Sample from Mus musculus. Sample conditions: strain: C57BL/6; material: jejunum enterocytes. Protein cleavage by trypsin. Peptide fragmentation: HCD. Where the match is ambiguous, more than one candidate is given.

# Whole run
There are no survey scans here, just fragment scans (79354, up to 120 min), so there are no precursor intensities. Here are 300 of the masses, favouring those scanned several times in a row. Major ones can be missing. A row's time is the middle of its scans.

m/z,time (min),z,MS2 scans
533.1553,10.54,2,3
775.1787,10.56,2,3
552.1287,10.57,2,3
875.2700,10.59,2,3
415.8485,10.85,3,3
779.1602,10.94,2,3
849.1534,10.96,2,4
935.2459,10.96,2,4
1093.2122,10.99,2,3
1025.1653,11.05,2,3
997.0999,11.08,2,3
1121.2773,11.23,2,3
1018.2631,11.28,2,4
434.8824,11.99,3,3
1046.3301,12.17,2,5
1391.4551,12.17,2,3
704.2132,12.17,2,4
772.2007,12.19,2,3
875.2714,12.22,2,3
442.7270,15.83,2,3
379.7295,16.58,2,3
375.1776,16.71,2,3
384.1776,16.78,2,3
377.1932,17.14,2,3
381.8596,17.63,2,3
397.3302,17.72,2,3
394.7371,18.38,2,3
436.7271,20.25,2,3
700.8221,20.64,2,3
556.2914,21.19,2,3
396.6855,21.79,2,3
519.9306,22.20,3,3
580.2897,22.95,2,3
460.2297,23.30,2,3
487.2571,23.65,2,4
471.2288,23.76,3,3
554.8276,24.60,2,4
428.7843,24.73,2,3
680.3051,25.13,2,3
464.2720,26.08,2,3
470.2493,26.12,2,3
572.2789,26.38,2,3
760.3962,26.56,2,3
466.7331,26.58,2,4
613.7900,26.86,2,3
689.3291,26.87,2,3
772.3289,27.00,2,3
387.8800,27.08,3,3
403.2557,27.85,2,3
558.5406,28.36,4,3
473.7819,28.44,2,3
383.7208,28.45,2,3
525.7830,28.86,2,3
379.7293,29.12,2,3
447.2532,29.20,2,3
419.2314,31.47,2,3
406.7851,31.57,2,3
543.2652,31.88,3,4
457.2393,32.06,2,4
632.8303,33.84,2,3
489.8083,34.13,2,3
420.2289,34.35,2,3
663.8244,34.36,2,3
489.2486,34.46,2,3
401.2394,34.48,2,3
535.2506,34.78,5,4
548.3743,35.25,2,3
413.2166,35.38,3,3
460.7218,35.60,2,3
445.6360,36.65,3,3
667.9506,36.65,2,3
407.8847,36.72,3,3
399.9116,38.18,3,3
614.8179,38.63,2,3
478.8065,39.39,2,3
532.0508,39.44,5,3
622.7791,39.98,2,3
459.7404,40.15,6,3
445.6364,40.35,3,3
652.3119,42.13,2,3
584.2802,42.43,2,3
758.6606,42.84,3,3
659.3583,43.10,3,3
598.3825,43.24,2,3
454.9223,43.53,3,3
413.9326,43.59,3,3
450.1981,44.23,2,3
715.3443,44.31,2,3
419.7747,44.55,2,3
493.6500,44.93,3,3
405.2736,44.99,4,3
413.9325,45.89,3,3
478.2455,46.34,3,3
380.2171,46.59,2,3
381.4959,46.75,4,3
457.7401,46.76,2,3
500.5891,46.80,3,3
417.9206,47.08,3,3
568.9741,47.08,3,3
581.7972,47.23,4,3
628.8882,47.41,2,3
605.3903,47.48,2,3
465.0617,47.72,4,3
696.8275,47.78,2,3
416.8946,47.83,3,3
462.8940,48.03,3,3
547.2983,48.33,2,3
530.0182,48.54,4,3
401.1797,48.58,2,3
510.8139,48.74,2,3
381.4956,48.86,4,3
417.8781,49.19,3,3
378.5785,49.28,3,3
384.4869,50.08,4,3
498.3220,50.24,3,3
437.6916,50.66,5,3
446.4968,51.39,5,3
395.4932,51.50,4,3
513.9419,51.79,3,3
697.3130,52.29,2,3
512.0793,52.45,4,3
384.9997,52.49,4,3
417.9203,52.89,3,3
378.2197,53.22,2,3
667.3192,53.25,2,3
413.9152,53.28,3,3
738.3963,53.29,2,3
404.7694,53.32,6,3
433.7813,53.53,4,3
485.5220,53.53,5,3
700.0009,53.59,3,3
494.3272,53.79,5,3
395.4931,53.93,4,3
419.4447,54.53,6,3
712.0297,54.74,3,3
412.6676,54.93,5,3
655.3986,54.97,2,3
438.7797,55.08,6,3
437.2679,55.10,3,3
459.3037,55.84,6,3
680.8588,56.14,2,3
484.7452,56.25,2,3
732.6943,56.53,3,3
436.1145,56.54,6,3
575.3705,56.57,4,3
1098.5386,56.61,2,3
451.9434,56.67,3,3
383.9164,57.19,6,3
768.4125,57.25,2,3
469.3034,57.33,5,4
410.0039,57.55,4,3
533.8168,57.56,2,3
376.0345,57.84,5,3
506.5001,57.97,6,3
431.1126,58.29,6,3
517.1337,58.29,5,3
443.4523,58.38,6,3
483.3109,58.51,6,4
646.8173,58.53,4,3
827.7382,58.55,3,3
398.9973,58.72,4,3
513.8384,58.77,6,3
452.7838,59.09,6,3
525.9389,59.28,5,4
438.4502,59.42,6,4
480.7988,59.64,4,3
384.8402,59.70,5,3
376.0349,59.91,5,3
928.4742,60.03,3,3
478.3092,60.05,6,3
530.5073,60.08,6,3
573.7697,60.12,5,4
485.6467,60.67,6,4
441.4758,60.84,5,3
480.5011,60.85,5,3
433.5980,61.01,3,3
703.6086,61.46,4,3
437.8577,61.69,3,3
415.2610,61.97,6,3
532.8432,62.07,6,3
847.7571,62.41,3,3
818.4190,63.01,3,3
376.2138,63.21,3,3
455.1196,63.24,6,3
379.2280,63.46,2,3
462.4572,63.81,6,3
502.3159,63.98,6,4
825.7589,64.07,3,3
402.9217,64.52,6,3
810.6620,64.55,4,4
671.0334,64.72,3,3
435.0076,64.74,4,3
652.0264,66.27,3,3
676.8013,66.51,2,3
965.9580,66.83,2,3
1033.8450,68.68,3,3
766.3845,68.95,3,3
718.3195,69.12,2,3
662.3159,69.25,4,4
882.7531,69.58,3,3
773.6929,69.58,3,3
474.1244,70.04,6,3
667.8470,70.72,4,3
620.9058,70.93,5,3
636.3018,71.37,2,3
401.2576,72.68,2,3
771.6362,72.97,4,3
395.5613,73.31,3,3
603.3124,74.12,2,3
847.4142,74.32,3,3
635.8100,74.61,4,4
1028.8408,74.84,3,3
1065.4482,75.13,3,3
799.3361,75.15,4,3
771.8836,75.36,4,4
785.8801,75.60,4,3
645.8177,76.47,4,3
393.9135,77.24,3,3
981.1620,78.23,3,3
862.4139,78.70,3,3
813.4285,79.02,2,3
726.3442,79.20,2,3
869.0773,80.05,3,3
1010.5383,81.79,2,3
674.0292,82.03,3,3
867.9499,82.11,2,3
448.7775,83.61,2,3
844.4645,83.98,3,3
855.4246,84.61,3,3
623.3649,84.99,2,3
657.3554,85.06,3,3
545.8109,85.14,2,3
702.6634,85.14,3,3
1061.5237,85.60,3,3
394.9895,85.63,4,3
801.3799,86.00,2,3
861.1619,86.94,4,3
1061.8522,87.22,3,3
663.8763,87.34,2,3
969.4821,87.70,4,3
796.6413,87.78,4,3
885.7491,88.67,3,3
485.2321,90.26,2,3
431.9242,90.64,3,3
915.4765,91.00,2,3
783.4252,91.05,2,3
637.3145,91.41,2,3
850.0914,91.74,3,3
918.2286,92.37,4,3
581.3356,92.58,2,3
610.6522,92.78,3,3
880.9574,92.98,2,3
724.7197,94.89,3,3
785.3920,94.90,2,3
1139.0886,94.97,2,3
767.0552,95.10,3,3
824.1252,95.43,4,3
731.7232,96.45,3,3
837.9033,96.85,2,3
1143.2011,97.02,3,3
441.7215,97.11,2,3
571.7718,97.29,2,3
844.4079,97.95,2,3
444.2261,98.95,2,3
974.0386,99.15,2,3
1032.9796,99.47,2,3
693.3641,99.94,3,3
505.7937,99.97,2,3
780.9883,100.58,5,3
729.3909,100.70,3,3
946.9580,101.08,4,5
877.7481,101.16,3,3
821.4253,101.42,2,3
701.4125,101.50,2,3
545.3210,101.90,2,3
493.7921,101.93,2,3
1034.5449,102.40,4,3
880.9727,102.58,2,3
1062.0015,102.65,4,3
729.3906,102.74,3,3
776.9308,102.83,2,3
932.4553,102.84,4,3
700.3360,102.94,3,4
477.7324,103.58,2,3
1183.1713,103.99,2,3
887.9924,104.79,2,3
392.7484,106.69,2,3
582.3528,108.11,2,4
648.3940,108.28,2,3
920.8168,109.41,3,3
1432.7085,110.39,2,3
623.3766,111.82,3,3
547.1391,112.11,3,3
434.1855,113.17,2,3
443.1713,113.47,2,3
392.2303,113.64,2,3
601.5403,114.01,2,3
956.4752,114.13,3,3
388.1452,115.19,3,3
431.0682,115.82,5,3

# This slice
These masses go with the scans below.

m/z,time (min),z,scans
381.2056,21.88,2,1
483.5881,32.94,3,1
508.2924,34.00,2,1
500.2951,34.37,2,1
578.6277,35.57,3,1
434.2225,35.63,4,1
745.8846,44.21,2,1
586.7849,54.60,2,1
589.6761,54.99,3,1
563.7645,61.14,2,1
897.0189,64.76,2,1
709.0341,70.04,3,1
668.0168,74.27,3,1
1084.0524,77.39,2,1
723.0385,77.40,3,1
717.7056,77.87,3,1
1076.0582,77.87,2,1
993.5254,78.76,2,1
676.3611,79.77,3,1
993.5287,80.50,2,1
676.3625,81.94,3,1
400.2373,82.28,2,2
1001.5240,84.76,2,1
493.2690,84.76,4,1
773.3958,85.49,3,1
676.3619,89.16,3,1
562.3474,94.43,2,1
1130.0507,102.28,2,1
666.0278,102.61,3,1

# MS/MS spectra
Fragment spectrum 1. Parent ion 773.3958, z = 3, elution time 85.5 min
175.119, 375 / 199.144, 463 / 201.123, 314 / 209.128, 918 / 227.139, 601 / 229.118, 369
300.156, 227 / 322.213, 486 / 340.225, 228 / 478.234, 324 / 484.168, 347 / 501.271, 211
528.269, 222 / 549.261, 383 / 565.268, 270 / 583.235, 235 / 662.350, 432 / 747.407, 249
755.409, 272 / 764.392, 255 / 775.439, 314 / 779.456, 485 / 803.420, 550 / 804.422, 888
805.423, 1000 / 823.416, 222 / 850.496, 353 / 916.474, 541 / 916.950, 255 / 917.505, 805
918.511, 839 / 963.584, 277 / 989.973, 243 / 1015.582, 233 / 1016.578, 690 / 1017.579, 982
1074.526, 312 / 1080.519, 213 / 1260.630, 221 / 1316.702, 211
Candidate sequences:
#1 [+26.0157]-VTIFGESAGGISVSSHVVSPM[+15.9949]SK	40%
Peak labels: a2 (199.144), b2-18 (209.128), b2 (227.139), b3-18 (322.213), b3 (340.225), y4 (478.234), y5-64 (501.271), y5 (565.268), y17(2+) (823.416), y20(2+) (989.973), y10 (1074.526), y12 (1260.630)

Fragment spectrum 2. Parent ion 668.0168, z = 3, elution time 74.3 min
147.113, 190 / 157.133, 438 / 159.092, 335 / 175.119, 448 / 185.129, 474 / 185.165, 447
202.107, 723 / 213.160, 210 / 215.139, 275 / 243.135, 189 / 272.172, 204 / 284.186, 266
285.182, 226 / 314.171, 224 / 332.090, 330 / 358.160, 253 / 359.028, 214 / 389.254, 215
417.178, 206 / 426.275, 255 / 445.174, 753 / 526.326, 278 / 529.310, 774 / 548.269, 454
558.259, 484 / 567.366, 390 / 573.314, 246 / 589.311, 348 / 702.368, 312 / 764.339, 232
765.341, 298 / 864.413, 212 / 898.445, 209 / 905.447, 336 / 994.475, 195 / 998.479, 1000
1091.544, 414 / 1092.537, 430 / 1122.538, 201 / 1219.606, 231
Candidate sequences:
#1 LAEWVAIQSVSAW[+31.9898]PEKR	85%
Peak labels: a2 (157.133), imm(W) (159.092), y1 (175.119), b2 (185.129), b3 (314.171), int. W[+31.9898]PE (445.174), y4 (529.310), y12(2+) (702.368), y7 (905.447), y9 (1091.544), y10 (1219.606)

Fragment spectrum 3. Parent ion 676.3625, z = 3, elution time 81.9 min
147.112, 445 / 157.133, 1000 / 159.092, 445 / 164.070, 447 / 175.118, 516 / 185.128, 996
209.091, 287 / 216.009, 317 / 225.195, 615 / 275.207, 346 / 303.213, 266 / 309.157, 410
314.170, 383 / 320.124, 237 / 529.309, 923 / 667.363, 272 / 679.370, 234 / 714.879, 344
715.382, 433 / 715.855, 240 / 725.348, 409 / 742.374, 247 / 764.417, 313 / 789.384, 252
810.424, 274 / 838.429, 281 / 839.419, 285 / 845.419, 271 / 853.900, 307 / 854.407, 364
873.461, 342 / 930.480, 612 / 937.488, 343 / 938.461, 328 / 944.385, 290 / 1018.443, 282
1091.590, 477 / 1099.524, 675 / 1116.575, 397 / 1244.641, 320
Candidate sequences: no confident match

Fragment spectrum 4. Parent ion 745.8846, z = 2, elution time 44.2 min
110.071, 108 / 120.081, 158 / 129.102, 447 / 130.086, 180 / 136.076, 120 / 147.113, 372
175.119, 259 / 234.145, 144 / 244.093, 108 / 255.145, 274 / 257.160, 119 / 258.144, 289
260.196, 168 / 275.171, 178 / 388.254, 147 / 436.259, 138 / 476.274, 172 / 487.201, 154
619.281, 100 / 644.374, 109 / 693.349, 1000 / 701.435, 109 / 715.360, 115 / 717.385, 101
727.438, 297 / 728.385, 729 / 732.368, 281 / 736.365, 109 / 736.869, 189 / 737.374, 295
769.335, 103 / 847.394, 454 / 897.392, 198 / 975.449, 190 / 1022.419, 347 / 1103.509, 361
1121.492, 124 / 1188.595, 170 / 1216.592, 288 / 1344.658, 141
Candidate sequences:
#1 [+42.0106]-RQEYLDQQLQK	55%
Peak labels: y1-18 (129.102), y1-17 (130.086), imm(Y) (136.076), y1 (147.113), y2-18 (257.160), y2-17 (258.144), y2 (275.171), y3 (388.254), b4 (619.281), y5 (644.374), b5 (732.368), p-18(2+) (736.869), p-17(2+) (737.374), b6 (847.394), b7 (975.449), b8 (1103.509), a9 (1188.595), b9 (1216.592), b10 (1344.658)

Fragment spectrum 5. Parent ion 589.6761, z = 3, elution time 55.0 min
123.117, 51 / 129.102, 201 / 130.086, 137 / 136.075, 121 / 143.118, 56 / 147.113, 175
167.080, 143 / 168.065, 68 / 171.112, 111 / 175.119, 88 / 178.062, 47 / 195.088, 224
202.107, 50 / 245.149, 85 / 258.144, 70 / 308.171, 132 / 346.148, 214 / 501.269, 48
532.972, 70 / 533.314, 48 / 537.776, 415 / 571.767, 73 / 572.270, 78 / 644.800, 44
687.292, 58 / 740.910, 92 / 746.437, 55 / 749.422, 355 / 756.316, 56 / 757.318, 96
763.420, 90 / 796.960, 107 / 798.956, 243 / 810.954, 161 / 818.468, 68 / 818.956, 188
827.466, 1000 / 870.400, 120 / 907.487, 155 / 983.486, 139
Candidate sequences:
#1 LGVSIREELLRPQEK	90%
Peak labels: y1-18 (129.102), y1-17 (130.086), a2 (143.118), y1 (147.113), b2 (171.112), y2-18 (258.144), y4 (501.269), y13(3+) (532.972), y12-17(2+) (740.910), b13(2+) (746.437), y12(2+) (749.422), y13(2+) (798.956), b14(2+) (810.954), y14-18(2+) (818.468), y14-17(2+) (818.956), y14(2+) (827.466)

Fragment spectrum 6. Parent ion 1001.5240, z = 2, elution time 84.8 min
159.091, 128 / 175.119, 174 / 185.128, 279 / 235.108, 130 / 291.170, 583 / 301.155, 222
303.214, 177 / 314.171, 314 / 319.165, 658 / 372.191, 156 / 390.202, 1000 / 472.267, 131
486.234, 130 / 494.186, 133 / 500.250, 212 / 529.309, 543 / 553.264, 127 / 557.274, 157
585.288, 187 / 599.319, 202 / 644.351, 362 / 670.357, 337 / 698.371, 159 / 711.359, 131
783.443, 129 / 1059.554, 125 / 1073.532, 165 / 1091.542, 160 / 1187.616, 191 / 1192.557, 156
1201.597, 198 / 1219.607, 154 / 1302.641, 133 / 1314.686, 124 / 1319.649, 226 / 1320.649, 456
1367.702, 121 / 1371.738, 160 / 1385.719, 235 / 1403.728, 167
The same neutral mass as scan 2, at another charge, but 10 min later. The peaks in common include scan 2's b2, b3, y1, y4, y9 and y10.
Candidate sequences:
#1 LAEWVAIQSVSAW[+31.9898]PEKR	80%
Peak labels: imm(W) (159.091), y1 (175.119), b2 (185.128), y2 (303.214), b3 (314.171), int. AEWV (486.234), b4 (500.250), y4 (529.309), b5 (599.319), b6 (670.357), b7 (783.443), y9-18 (1073.532), y9 (1091.542), y10-18 (1201.597), y10 (1219.607), y11-18 (1314.686), y12-18 (1385.719), y12 (1403.728)

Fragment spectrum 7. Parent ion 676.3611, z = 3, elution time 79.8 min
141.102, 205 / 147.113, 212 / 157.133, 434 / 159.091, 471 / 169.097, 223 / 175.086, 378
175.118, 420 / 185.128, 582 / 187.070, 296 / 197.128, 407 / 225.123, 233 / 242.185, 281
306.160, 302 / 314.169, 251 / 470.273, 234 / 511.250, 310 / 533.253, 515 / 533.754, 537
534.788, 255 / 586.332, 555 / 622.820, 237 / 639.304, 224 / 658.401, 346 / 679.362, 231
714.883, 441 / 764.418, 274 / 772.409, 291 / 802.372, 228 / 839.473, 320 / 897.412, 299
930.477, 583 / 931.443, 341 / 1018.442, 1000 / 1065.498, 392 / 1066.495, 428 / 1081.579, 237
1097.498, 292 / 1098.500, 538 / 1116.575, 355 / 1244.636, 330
Relative to scan 2, the neutral mass is about 25.03 Da heavier. Recurring here: scan 2's b2, b3 and y1. Moved by the same mass, divided by the ion's charge: scan 2's y7 to 930.477, y9 to 1116.575, y10 to 1244.636, y12(2+) to 714.883.
Candidate sequences:
#1 LAEWVAIQSVSAWPE[+57.0215]KR	50%
#2 LAEWVAIQSVSAWPEK[+57.0215]R	25%
Localization is not certain.
Peak labels (best match): a2 (157.133), imm(W) (159.091), y1 (175.118), b2 (185.128), b3 (314.169), int. WVAI (470.273), y4 (586.332), y10(2+) (622.820), y11(2+) (679.362), y12(2+) (714.883), y13(2+) (764.418), y5 (772.409), y7 (930.477), y9 (1116.575), y10 (1244.636)

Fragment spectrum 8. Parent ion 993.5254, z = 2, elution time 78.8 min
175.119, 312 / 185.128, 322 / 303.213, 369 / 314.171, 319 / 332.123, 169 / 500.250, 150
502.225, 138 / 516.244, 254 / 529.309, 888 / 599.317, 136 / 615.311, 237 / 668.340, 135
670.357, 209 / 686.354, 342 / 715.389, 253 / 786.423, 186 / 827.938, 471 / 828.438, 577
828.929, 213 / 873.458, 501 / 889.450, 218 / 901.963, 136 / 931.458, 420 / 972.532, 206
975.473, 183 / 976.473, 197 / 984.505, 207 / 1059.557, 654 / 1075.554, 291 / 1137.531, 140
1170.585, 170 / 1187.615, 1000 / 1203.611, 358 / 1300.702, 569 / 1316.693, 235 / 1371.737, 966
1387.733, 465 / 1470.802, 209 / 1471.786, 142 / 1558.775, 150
Against scan 2, the neutral mass is about 15.99 Da lighter. Recurring here: that scan's b2, b3, y1 and y4.
Candidate sequences:
#1 LAEW[+15.9949]VAIQSVSAWPEKR	90%
Peak labels: y1 (175.119), b2 (185.128), y2 (303.213), b3 (314.171), int. EW[+15.9949] (332.123), b4 (516.244), y4 (529.309), b5 (615.311), b6-18 (668.340), b6 (686.354), y5 (715.389), y6 (786.423), y14-18(2+) (827.938), y14-17(2+) (828.438), y7 (873.458), y8 (972.532), y9 (1059.557), y10-17 (1170.585), y10 (1187.615), y11 (1300.702), y12 (1371.737), y13 (1470.802)

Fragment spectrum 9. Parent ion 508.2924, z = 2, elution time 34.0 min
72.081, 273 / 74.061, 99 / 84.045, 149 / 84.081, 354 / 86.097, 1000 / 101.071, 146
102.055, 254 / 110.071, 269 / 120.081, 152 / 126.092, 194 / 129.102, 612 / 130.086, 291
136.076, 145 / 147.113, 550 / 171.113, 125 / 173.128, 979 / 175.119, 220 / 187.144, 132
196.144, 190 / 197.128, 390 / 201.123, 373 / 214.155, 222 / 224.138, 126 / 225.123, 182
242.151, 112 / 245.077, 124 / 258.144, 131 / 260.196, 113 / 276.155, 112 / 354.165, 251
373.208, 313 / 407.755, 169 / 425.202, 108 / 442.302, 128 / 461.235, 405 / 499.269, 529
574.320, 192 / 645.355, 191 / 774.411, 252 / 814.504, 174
Candidate sequences:
#1 [+42.0106]-KATADNLIK	90%
Peak labels: imm(T) (74.061), imm(K-17) (84.081), imm(L/I) (86.097), y1-18 (129.102), y1-17 (130.086), y1 (147.113), b1 (171.113), a2 (214.155), b2-18 (224.138), b2-17 (225.123), b2 (242.151), y2 (260.196)

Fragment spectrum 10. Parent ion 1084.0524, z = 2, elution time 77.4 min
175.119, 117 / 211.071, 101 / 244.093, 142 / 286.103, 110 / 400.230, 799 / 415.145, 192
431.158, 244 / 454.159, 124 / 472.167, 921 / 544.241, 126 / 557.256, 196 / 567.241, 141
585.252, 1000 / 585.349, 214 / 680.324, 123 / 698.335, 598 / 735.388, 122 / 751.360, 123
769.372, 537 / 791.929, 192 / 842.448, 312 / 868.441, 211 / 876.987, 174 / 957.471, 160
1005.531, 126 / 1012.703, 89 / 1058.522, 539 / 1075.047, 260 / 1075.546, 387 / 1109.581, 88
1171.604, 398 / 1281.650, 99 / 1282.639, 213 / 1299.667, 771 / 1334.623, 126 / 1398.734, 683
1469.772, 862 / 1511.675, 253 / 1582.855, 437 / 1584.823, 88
Candidate sequences:
#1 [+42.0106]-DAGEGLLAVQITDQEGKPQR	45%
Peak labels: y1 (175.119), b2-18 (211.071), int. DQ (244.093), b3 (286.103), y3 (400.230), b4 (415.145), b5-18 (454.159), b5 (472.167), a6 (557.256), b6-18 (567.241), b6 (585.252), y5 (585.349), b7-18 (680.324), b7 (698.335), y13(2+) (735.388), b8-18 (751.360), b8 (769.372), y14(2+) (791.929), y7 (842.448), b9 (868.441), y16(2+) (876.987), y8 (957.471), y19(2+) (1005.531), y9 (1058.522), p-18(2+) (1075.047), p-17(2+) (1075.546), b11 (1109.581), y10 (1171.604), y11-18 (1281.650), y11-17 (1282.639), y11 (1299.667), y12 (1398.734), y13 (1469.772), y14 (1582.855)

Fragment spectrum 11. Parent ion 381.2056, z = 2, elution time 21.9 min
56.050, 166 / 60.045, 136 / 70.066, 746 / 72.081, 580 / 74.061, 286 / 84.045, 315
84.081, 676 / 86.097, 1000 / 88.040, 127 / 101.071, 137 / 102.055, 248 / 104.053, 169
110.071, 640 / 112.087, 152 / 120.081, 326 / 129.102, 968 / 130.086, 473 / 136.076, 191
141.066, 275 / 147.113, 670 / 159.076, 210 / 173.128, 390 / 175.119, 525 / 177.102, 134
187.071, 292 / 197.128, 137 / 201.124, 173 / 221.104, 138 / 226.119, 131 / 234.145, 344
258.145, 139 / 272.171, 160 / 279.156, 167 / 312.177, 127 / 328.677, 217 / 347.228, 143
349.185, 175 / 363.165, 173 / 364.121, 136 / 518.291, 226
Candidate sequences:
#1 EGEVISK	60%
Peak labels: imm(S) (60.045), imm(V) (72.081), imm(E-18) (84.045), imm(K-17) (84.081), imm(L/I) (86.097), a1 (102.055), y1-18 (129.102), y1-17 (130.086), y1 (147.113), a2 (159.076), b2 (187.071), y2 (234.145), y3 (347.228)

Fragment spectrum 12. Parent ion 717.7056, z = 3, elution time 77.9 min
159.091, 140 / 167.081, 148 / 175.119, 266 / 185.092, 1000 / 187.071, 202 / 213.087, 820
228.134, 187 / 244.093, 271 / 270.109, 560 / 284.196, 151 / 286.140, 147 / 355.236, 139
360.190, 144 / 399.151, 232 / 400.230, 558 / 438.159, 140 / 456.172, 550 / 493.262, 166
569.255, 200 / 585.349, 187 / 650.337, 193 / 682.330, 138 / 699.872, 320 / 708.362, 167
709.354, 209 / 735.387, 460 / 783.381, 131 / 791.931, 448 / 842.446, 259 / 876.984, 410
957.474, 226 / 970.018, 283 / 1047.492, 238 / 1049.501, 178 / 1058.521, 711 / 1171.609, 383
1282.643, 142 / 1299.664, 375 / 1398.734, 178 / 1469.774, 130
Candidate sequences:
#1 [+26.0157]-DAGEGLLAVQITDQEGKPQR	85%
Peak labels: y1 (175.119), a2 (185.092), int. GE (187.071), b2 (213.087), int. VQ (228.134), int. DQ (244.093), b3 (270.109), int. GLL (284.196), int. GLLA (355.236), b4 (399.151), y3 (400.230), b5-18 (438.159), b5 (456.172), b6 (569.255), y5 (585.349), y11(2+) (650.337), y12(2+) (699.872), y13(2+) (735.387), y14(2+) (791.931), y7 (842.446), y16(2+) (876.984), y8 (957.474), y18(2+) (970.018), y9 (1058.521), y10 (1171.609), y11-17 (1282.643), y11 (1299.664), y12 (1398.734), y13 (1469.774)

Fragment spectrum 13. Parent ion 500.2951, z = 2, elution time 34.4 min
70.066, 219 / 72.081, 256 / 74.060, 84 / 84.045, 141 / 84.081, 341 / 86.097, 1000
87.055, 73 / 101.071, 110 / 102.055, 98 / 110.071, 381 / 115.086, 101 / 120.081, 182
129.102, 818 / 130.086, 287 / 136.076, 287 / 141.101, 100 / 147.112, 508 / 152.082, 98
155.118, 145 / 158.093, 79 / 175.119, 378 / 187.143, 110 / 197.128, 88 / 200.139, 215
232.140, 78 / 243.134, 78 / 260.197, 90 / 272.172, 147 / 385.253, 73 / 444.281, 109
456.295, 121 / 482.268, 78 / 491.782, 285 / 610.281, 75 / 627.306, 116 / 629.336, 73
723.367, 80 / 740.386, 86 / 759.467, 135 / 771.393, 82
Candidate sequences:
#1 [+26.0157]-KATADNLIK	30%
Peak labels: imm(T) (74.060), imm(K-17) (84.081), imm(L/I) (86.097), imm(N) (87.055), y1-18 (129.102), y1-17 (130.086), y1 (147.112), b1 (155.118), y2 (260.197), p-17(2+) (491.782), b6-17 (610.281), b6 (627.306), b7-17 (723.367), b7 (740.386)

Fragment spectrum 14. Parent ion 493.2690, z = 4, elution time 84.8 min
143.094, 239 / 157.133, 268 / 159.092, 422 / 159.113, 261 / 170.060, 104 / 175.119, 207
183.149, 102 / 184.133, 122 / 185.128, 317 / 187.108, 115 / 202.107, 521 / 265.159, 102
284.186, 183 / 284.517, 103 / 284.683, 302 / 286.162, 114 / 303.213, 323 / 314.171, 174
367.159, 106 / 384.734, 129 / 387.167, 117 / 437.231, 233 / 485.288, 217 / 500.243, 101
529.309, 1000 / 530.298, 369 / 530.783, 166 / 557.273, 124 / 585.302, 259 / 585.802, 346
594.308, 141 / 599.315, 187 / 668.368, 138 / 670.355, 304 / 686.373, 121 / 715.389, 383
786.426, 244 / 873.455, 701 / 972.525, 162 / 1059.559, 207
Compared with scan 8, this peptide measures about 15.99 Da lighter. The peaks in common include that scan's y1, y2, y4, y5, y6, y7, y8 and y9. Shifted by that mass: scan 8's b5 to 599.315, b6 to 670.355.
Candidate sequences:
#1 LAEWVAIQSVSAWPEKR	99%
Peak labels: a2 (157.133), imm(W) (159.092), int. SV-28 (159.113), y1 (175.119), b2 (185.128), int. SV (187.108), y4(2+) (265.159), y2 (303.213), b3 (314.171), int. AEW (387.167), y7(2+) (437.231), y4 (529.309), y10-18(2+) (585.302), y10-17(2+) (585.802), y10(2+) (594.308), b5 (599.315), b6 (670.355), y12(2+) (686.373), y5 (715.389), y6 (786.426), y7 (873.455), y8 (972.525), y9 (1059.559)

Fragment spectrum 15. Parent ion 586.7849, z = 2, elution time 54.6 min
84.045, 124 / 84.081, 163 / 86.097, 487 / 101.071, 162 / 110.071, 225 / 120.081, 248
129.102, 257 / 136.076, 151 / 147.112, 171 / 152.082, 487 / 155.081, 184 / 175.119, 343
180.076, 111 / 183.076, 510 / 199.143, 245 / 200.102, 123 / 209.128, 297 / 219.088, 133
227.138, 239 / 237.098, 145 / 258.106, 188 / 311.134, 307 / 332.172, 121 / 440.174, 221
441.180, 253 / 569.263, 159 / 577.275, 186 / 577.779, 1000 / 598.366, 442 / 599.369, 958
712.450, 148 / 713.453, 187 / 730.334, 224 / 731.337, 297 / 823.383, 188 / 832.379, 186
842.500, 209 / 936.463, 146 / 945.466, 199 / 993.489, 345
Candidate sequences:
#1 [+42.0106]-HGINC[+57.0215]FINR	80%
Peak labels: imm(L/I) (86.097), imm(H) (110.071), imm(F) (120.081), a1 (152.082), y1 (175.119), b1 (180.076), b2-18 (219.088), b2 (237.098), b3-18 (332.172), p-18(2+) (577.779), y6 (823.383), y7 (936.463), y8 (993.489)

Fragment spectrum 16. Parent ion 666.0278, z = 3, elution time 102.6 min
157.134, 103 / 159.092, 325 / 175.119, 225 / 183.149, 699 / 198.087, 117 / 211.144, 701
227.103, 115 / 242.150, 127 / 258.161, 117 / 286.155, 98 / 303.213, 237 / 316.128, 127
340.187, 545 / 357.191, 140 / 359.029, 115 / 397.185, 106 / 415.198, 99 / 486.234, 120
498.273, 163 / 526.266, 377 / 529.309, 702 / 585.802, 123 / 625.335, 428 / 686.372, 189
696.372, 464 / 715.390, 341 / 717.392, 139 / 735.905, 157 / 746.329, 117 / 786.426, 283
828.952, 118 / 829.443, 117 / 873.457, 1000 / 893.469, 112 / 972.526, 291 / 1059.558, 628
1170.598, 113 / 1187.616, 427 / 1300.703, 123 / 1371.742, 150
Relative to scan 14, the neutral mass is about 26.01 Da heavier. Recurring here: scan 14's y2, y4, y5, y6, y7, y8, y9 and y12(2+). Moved by the same mass: that scan's b2 to 211.144, b3 to 340.187, b5 to 625.335, b6 to 696.372.
Candidate sequences:
#1 [+26.0157]-LAEWVAIQSVSAWPEKR	90%
Peak labels: imm(W) (159.092), y1 (175.119), a2 (183.149), b2 (211.144), int. PE (227.103), int. IQ (242.150), int. WV-28 (258.161), int. WV (286.155), y2 (303.213), int. EW (316.128), b3 (340.187), int. WVA (357.191), int. EWV-18 (397.185), int. EWV (415.198), int. AEWV (486.234), a4 (498.273), b4 (526.266), y4 (529.309), y10-17(2+) (585.802), b5 (625.335), y12(2+) (686.372), b6 (696.372), y5 (715.390), y13(2+) (735.905), y6 (786.426), y14(2+) (828.952), y7 (873.457), y15(2+) (893.469), y8 (972.526), y9 (1059.558), y10-17 (1170.598), y10 (1187.616), y11 (1300.703), y12 (1371.742)

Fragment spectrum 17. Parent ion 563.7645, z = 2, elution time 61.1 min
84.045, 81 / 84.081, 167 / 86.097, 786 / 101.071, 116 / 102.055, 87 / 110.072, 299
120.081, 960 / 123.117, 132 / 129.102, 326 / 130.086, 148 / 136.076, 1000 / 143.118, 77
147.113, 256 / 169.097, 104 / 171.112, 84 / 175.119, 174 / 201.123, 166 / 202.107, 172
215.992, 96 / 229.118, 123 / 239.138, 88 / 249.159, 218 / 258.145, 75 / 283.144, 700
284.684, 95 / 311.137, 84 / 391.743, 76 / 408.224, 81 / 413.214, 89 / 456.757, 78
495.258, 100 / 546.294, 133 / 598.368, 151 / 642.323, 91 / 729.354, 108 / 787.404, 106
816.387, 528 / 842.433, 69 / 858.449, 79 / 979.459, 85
Candidate sequences:
#1 FYSSFSGGFK	99%
Peak labels: imm(K-17) (84.081), imm(F) (120.081), y1-18 (129.102), y1-17 (130.086), imm(Y) (136.076), y1 (147.113), a2 (283.144), b2 (311.137), y4 (408.224), y5 (495.258), y6 (642.323), y7 (729.354), y8 (816.387), y9 (979.459)

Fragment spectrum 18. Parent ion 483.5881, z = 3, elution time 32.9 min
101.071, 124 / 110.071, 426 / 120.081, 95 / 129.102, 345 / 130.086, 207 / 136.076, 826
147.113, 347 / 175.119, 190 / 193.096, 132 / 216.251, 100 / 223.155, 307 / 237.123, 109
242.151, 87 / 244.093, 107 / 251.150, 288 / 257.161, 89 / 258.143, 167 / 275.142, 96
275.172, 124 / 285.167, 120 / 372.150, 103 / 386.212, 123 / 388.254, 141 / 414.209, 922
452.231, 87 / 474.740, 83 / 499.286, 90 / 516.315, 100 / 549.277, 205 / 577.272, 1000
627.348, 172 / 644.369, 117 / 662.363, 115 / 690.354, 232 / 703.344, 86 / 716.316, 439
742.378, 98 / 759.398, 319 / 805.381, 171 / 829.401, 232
Candidate sequences:
#1 RQEYLDQQLQK	99%
Peak labels: imm(Q) (101.071), y1-18 (129.102), y1-17 (130.086), imm(Y) (136.076), y1 (147.113), int. QL (242.151), int. DQ (244.093), y2-18 (257.161), y2-17 (258.143), y2 (275.172), b2 (285.167), int. DQQ (372.150), a3 (386.212), y3 (388.254), b3 (414.209), y4-17 (499.286), y4 (516.315), a4 (549.277), b4 (577.272), y5-17 (627.348), y5 (644.369), a5 (662.363), b5 (690.354), y6-17 (742.378), y6 (759.398), b6 (805.381)

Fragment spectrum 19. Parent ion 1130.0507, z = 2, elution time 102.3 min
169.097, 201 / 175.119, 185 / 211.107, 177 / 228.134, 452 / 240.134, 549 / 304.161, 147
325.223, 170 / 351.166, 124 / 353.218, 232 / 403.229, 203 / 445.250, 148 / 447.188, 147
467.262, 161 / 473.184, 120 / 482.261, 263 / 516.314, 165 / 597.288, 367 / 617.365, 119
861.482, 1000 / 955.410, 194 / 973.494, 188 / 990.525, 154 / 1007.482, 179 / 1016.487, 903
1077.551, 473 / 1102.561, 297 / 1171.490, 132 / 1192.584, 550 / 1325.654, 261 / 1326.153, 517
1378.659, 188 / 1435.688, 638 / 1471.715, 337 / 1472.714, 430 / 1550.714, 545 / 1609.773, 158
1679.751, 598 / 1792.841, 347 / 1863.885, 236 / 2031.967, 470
Candidate sequences:
#1 VQPAALEDGWDSEPFTLVER	99%
Peak labels: int. PA (169.097), y1 (175.119), b2-17 (211.107), b2 (228.134), int. PAA (240.134), y2 (304.161), int. PAAL (353.218), y3 (403.229), b5 (467.262), int. PAALE (482.261), y4 (516.314), int. PAALED (597.288), y5 (617.365), y7 (861.482), y8-17 (973.494), y8 (990.525), y18-18(2+) (1007.482), y18(2+) (1016.487), y9 (1077.551), y10 (1192.584), y11 (1378.659), y12 (1435.688), y13 (1550.714), y14 (1679.751), y15 (1792.841), y16 (1863.885), y18 (2031.967)

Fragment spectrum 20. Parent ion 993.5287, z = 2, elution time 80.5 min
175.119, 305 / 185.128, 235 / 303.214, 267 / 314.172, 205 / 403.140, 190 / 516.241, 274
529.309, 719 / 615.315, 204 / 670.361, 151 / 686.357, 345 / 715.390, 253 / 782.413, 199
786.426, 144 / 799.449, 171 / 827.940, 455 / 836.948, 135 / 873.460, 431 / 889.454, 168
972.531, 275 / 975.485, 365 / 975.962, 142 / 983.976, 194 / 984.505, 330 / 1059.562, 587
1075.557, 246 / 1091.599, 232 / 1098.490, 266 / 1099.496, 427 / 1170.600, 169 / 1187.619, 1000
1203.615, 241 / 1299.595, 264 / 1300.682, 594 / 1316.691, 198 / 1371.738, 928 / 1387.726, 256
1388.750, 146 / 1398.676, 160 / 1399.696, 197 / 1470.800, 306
Same precursor as scan 8, but 2 min later. The peaks in common include scan 8's y5, y6, y7, y8, y9, y10, y12 and y13.
Candidate sequences:
#1 LAEW[+15.9949]VAIQSVSAWPEKR	90%
Peak labels: y1 (175.119), b2 (185.128), y2 (303.214), b3 (314.172), b4 (516.241), y4 (529.309), b5 (615.315), b6 (686.357), y5 (715.390), y6 (786.426), y14-18(2+) (827.940), y14(2+) (836.948), y7 (873.460), y8 (972.531), y9 (1059.562), y10-17 (1170.600), y10 (1187.619), y12 (1371.738), y13 (1470.800)

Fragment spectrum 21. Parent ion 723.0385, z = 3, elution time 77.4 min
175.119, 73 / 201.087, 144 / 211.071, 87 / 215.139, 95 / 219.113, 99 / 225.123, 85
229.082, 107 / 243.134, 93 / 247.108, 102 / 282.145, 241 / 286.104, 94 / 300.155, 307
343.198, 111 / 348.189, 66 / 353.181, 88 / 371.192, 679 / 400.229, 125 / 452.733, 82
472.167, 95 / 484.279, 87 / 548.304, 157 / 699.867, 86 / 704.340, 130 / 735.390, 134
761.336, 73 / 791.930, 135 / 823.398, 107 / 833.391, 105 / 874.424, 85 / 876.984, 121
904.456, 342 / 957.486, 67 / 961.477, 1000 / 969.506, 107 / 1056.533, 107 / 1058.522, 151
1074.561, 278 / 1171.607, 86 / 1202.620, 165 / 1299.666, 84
Relative to scan 12, the neutral mass is about 16.00 Da heavier. Shared peaks include scan 12's y3, y9, y10, y11, y12(2+), y13(2+), y14(2+) and y16(2+). Shifted by that mass: scan 12's b2 to 229.082, b3 to 286.104, b5 to 472.167.
Candidate sequences:
#1 [+42.0106]-DAGEGLLAVQITDQEGKPQR	80%
Peak labels: y1 (175.119), a2 (201.087), b2-18 (211.071), b2 (229.082), int. EGL-18 (282.145), b3 (286.104), int. EGL (300.155), int. QIT (343.198), y3 (400.229), b5 (472.167), y12(2+) (699.867), y13(2+) (735.390), y14(2+) (791.930), y16(2+) (876.984), y9 (1058.522), y10 (1171.607), y11 (1299.666)

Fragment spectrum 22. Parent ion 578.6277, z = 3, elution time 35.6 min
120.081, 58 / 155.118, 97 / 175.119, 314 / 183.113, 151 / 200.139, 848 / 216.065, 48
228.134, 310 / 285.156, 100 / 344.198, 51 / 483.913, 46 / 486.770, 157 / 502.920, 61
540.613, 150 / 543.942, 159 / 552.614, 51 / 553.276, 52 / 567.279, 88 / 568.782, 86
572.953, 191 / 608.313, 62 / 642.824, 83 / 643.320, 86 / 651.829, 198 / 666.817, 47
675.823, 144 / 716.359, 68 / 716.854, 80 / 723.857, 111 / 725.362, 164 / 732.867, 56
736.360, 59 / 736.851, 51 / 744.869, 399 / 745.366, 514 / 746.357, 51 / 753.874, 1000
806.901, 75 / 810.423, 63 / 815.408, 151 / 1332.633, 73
Candidate sequences:
#1 NLGFSAGDREENIRR	99%
Peak labels: imm(F) (120.081), y1 (175.119), a2 (200.139), b2 (228.134), b3 (285.156), y5(2+) (344.198), y12(3+) (483.913), y7(2+) (486.770), y13(3+) (502.920), y14(3+) (540.613), p-17(3+) (572.953), y10(2+) (608.313), y11-18(2+) (642.824), y11-17(2+) (643.320), y11(2+) (651.829), y12-18(2+) (716.359), y12-17(2+) (716.854), y12(2+) (725.362), y13-18(2+) (744.869), y13-17(2+) (745.366), y13(2+) (753.874), y14(2+) (810.423)

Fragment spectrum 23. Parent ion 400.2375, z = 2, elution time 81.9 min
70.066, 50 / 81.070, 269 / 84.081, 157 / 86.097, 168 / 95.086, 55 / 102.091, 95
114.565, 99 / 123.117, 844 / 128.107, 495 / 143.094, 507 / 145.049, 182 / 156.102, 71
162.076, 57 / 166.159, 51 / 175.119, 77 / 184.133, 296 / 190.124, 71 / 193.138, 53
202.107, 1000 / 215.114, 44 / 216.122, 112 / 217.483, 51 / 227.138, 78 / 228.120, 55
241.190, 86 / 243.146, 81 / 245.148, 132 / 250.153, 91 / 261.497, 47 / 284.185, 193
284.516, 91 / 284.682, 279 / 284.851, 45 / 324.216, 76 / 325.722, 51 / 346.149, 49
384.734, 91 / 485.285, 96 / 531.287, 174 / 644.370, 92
Candidate sequences: not identified

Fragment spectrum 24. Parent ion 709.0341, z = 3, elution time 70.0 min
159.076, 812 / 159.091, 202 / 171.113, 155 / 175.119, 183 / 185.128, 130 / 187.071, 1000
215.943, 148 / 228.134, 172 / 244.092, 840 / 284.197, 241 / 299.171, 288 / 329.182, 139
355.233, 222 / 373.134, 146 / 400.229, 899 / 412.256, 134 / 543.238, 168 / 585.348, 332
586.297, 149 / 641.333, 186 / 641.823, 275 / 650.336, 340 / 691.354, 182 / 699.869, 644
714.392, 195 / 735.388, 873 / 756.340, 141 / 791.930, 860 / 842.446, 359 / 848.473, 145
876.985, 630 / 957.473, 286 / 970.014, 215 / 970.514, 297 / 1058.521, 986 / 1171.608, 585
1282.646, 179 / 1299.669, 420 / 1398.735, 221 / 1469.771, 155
Against scan 12, the neutral mass is about 26.01 Da lighter. Shared peaks include scan 12's y11(2+), y12, y12(2+), y13, y13(2+), y14(2+), y16(2+) and y18(2+). Shifted by that mass: scan 12's b2 to 187.071, b3 to 244.092, b4 to 373.134, b6 to 543.238.
Candidate sequences:
#1 DAGEGLLAVQITDQEGKPQR	99%
Peak labels: a2 (159.076), int. GL (171.113), y1 (175.119), int. LA (185.128), b2 (187.071), int. VQ (228.134), b3 (244.092), int. GLL (284.197), int. AVQ (299.171), int. GLLA (355.233), b4 (373.134), y3 (400.229), int. LAVQ (412.256), b6 (543.238), y5 (585.348), y11-18(2+) (641.333), y11-17(2+) (641.823), y11(2+) (650.336), y12-17(2+) (691.354), y12(2+) (699.869), y6 (714.392), y13(2+) (735.388), y14(2+) (791.930), y7 (842.446), y15(2+) (848.473), y16(2+) (876.985), y8 (957.473), y18(2+) (970.014), y18(2+) 13C (970.514), y9 (1058.521), y10 (1171.608), y11-17 (1282.646), y11 (1299.669), y12 (1398.735), y13 (1469.771)

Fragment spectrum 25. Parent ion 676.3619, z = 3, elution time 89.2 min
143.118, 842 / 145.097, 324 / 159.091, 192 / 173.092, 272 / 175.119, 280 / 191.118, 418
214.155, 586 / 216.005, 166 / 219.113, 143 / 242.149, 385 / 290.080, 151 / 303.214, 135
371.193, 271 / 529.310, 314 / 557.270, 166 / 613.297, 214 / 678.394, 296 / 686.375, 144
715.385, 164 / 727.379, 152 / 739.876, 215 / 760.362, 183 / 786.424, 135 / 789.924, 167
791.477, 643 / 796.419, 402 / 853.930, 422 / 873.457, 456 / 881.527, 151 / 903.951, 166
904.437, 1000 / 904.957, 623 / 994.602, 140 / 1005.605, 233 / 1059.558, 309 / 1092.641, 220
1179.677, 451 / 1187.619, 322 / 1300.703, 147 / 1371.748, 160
Relative to scan 14, this peptide measures about 57.02 Da heavier. Shared peaks include scan 14's y1, y2, y4, y5, y6, y7, y9 and y12(2+). Shifted by that mass: scan 14's b2 to 242.149, b3 to 371.193, b6 to 727.379.
Candidate sequences:
#1 [+57.0215]-LAEWVAIQSVSAWPEKR	70%
Peak labels: a1 (143.118), imm(W) (159.091), y1 (175.119), a2 (214.155), b2 (242.149), y2 (303.214), b3 (371.193), y4 (529.310), b4 (557.270), y12(2+) (686.375), y5 (715.385), b6 (727.379), y6 (786.424), y7 (873.457), y9 (1059.558), y10 (1187.619), y11 (1300.703), y12 (1371.748)

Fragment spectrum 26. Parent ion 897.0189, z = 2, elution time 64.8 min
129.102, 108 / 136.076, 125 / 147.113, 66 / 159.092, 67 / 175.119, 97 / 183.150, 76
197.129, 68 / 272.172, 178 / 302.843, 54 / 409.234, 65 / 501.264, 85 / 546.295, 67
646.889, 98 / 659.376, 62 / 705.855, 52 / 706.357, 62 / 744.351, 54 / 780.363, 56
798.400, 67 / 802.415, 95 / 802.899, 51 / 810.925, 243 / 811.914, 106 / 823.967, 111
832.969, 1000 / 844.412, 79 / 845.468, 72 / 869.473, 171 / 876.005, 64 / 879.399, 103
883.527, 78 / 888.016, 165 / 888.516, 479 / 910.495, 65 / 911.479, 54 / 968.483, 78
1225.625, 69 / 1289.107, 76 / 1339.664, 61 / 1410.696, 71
Candidate sequences:
#1 [+26.0157]-LGVSIREELLRPQEK	40%
Peak labels: y1-18 (129.102), y1 (147.113), b2 (197.129), y4 (501.264), b11(2+) (646.889), b14(2+) (823.967), p-18(2+) (888.016), b8 (910.495)

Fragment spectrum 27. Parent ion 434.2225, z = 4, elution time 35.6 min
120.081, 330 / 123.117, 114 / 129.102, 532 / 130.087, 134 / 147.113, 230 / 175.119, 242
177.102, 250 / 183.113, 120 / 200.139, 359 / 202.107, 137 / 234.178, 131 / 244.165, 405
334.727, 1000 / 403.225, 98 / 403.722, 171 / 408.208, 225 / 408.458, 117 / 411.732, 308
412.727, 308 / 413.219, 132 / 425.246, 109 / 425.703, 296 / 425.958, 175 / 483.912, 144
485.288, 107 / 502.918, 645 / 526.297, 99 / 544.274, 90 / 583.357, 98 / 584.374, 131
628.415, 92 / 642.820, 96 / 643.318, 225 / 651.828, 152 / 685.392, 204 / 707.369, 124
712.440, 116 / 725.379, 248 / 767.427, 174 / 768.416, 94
The same neutral mass as scan 22, in a different charge state and at about the same time. Recurring here: scan 22's y1, y11(2+), y12(3+) and y13(3+).
Candidate sequences:
#1 NLGFSAGDREENIRR	90%
Peak labels: imm(F) (120.081), y1 (175.119), a2 (200.139), y12(3+) (483.912), y13(3+) (502.918), y11-18(2+) (642.820), y11-17(2+) (643.318), y11(2+) (651.828)

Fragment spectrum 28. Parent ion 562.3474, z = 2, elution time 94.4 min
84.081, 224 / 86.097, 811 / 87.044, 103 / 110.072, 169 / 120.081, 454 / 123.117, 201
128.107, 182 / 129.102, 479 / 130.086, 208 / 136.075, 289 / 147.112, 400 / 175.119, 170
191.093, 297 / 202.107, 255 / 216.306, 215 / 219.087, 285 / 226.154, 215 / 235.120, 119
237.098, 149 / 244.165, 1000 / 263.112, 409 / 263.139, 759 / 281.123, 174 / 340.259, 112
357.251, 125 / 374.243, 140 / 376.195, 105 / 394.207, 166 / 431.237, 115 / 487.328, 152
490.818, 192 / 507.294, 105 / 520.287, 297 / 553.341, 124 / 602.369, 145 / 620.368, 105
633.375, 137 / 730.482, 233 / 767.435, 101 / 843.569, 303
Candidate sequences:
#1 [+42.0106]-THILLFLPK	90%
Peak labels: imm(K-17) (84.081), imm(L/I) (86.097), imm(H) (110.072), imm(F) (120.081), y1-18 (129.102), y1-17 (130.086), y1 (147.112), y2-18 (226.154), y2 (244.165), b2-18 (263.112), b2 (281.123), int. ILL (340.259), y3 (357.251), int. LLF (374.243), b3-18 (376.195), b3 (394.207), int. ILLF (487.328), y8(2+) (490.818), b4 (507.294), p-18(2+) (553.341), b5-18 (602.369), b5 (620.368), y6 (730.482), b6 (767.435), y7 (843.569)

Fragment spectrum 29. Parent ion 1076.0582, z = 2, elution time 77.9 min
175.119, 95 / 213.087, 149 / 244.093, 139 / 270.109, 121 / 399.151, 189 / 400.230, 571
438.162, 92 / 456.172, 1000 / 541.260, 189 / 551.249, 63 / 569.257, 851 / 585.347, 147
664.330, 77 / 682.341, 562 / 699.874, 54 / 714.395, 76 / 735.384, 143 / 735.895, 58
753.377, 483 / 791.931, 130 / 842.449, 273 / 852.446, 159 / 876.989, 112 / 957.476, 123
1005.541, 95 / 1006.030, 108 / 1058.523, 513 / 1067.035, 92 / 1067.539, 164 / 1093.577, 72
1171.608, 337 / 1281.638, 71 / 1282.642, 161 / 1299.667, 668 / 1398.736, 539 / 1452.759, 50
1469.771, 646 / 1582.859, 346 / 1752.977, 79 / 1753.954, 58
The same neutral mass as scan 12, in a different charge state and at about the same time. The peaks in common include that scan's y10, y11, y12, y12(2+), y13, y13(2+), y14(2+) and y16(2+).
Candidate sequences:
#1 [+26.0157]-DAGEGLLAVQITDQEGKPQR	85%
Peak labels: y1 (175.119), b2 (213.087), int. DQ (244.093), b3 (270.109), b4 (399.151), y3 (400.230), b5-18 (438.162), b5 (456.172), a6 (541.260), b6-18 (551.249), b6 (569.257), y5 (585.347), b7-18 (664.330), b7 (682.341), y12(2+) (699.874), y6 (714.395), y13(2+) (735.384), b8 (753.377), y14(2+) (791.931), y7 (842.449), b9 (852.446), y16(2+) (876.989), y8 (957.476), y19(2+) (1005.541), y9 (1058.523), p-17(2+) (1067.539), y10 (1171.608), y11-17 (1282.642), y11 (1299.667), y12 (1398.736), y13 (1469.771), y14 (1582.859)

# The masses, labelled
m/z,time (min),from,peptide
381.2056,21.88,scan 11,EGEVISK (uncertain)
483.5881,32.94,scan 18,RQEYLDQQLQK
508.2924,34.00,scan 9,[+42.0106]-KATADNLIK
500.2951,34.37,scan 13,[+26.0157]-KATADNLIK (only a guess)
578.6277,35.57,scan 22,NLGFSAGDREENIRR
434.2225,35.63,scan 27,NLGFSAGDREENIRR
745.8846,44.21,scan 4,[+42.0106]-RQEYLDQQLQK (uncertain)
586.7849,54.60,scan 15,[+42.0106]-HGINC[+57.0215]FINR (uncertain)
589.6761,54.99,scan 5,LGVSIREELLRPQEK
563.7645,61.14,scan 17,FYSSFSGGFK
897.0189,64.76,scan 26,[+26.0157]-LGVSIREELLRPQEK (only a guess)
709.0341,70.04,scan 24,DAGEGLLAVQITDQEGKPQR
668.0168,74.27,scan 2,LAEWVAIQSVSAW[+31.9898]PEKR
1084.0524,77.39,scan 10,[+42.0106]-DAGEGLLAVQITDQEGKPQR (only a guess)
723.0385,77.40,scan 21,[+42.0106]-DAGEGLLAVQITDQEGKPQR (uncertain)
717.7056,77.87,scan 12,[+26.0157]-DAGEGLLAVQITDQEGKPQR
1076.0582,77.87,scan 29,[+26.0157]-DAGEGLLAVQITDQEGKPQR
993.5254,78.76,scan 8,LAEW[+15.9949]VAIQSVSAWPEKR
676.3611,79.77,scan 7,LAEWVAIQSVSAWPE[+57.0215]KR (uncertain)
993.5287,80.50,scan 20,LAEW[+15.9949]VAIQSVSAWPEKR
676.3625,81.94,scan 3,no label
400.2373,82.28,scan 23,no label
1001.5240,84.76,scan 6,LAEWVAIQSVSAW[+31.9898]PEKR (uncertain)
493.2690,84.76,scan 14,LAEWVAIQSVSAWPEKR
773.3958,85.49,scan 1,[+26.0157]-VTIFGESAGGISVSSHVVSPM[+15.9949]SK (only a guess)
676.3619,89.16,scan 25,[+57.0215]-LAEWVAIQSVSAWPEKR (uncertain)
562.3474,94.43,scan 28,[+42.0106]-THILLFLPK
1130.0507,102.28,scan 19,VQPAALEDGWDSEPFTLVER
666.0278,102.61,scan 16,[+26.0157]-LAEWVAIQSVSAWPEKR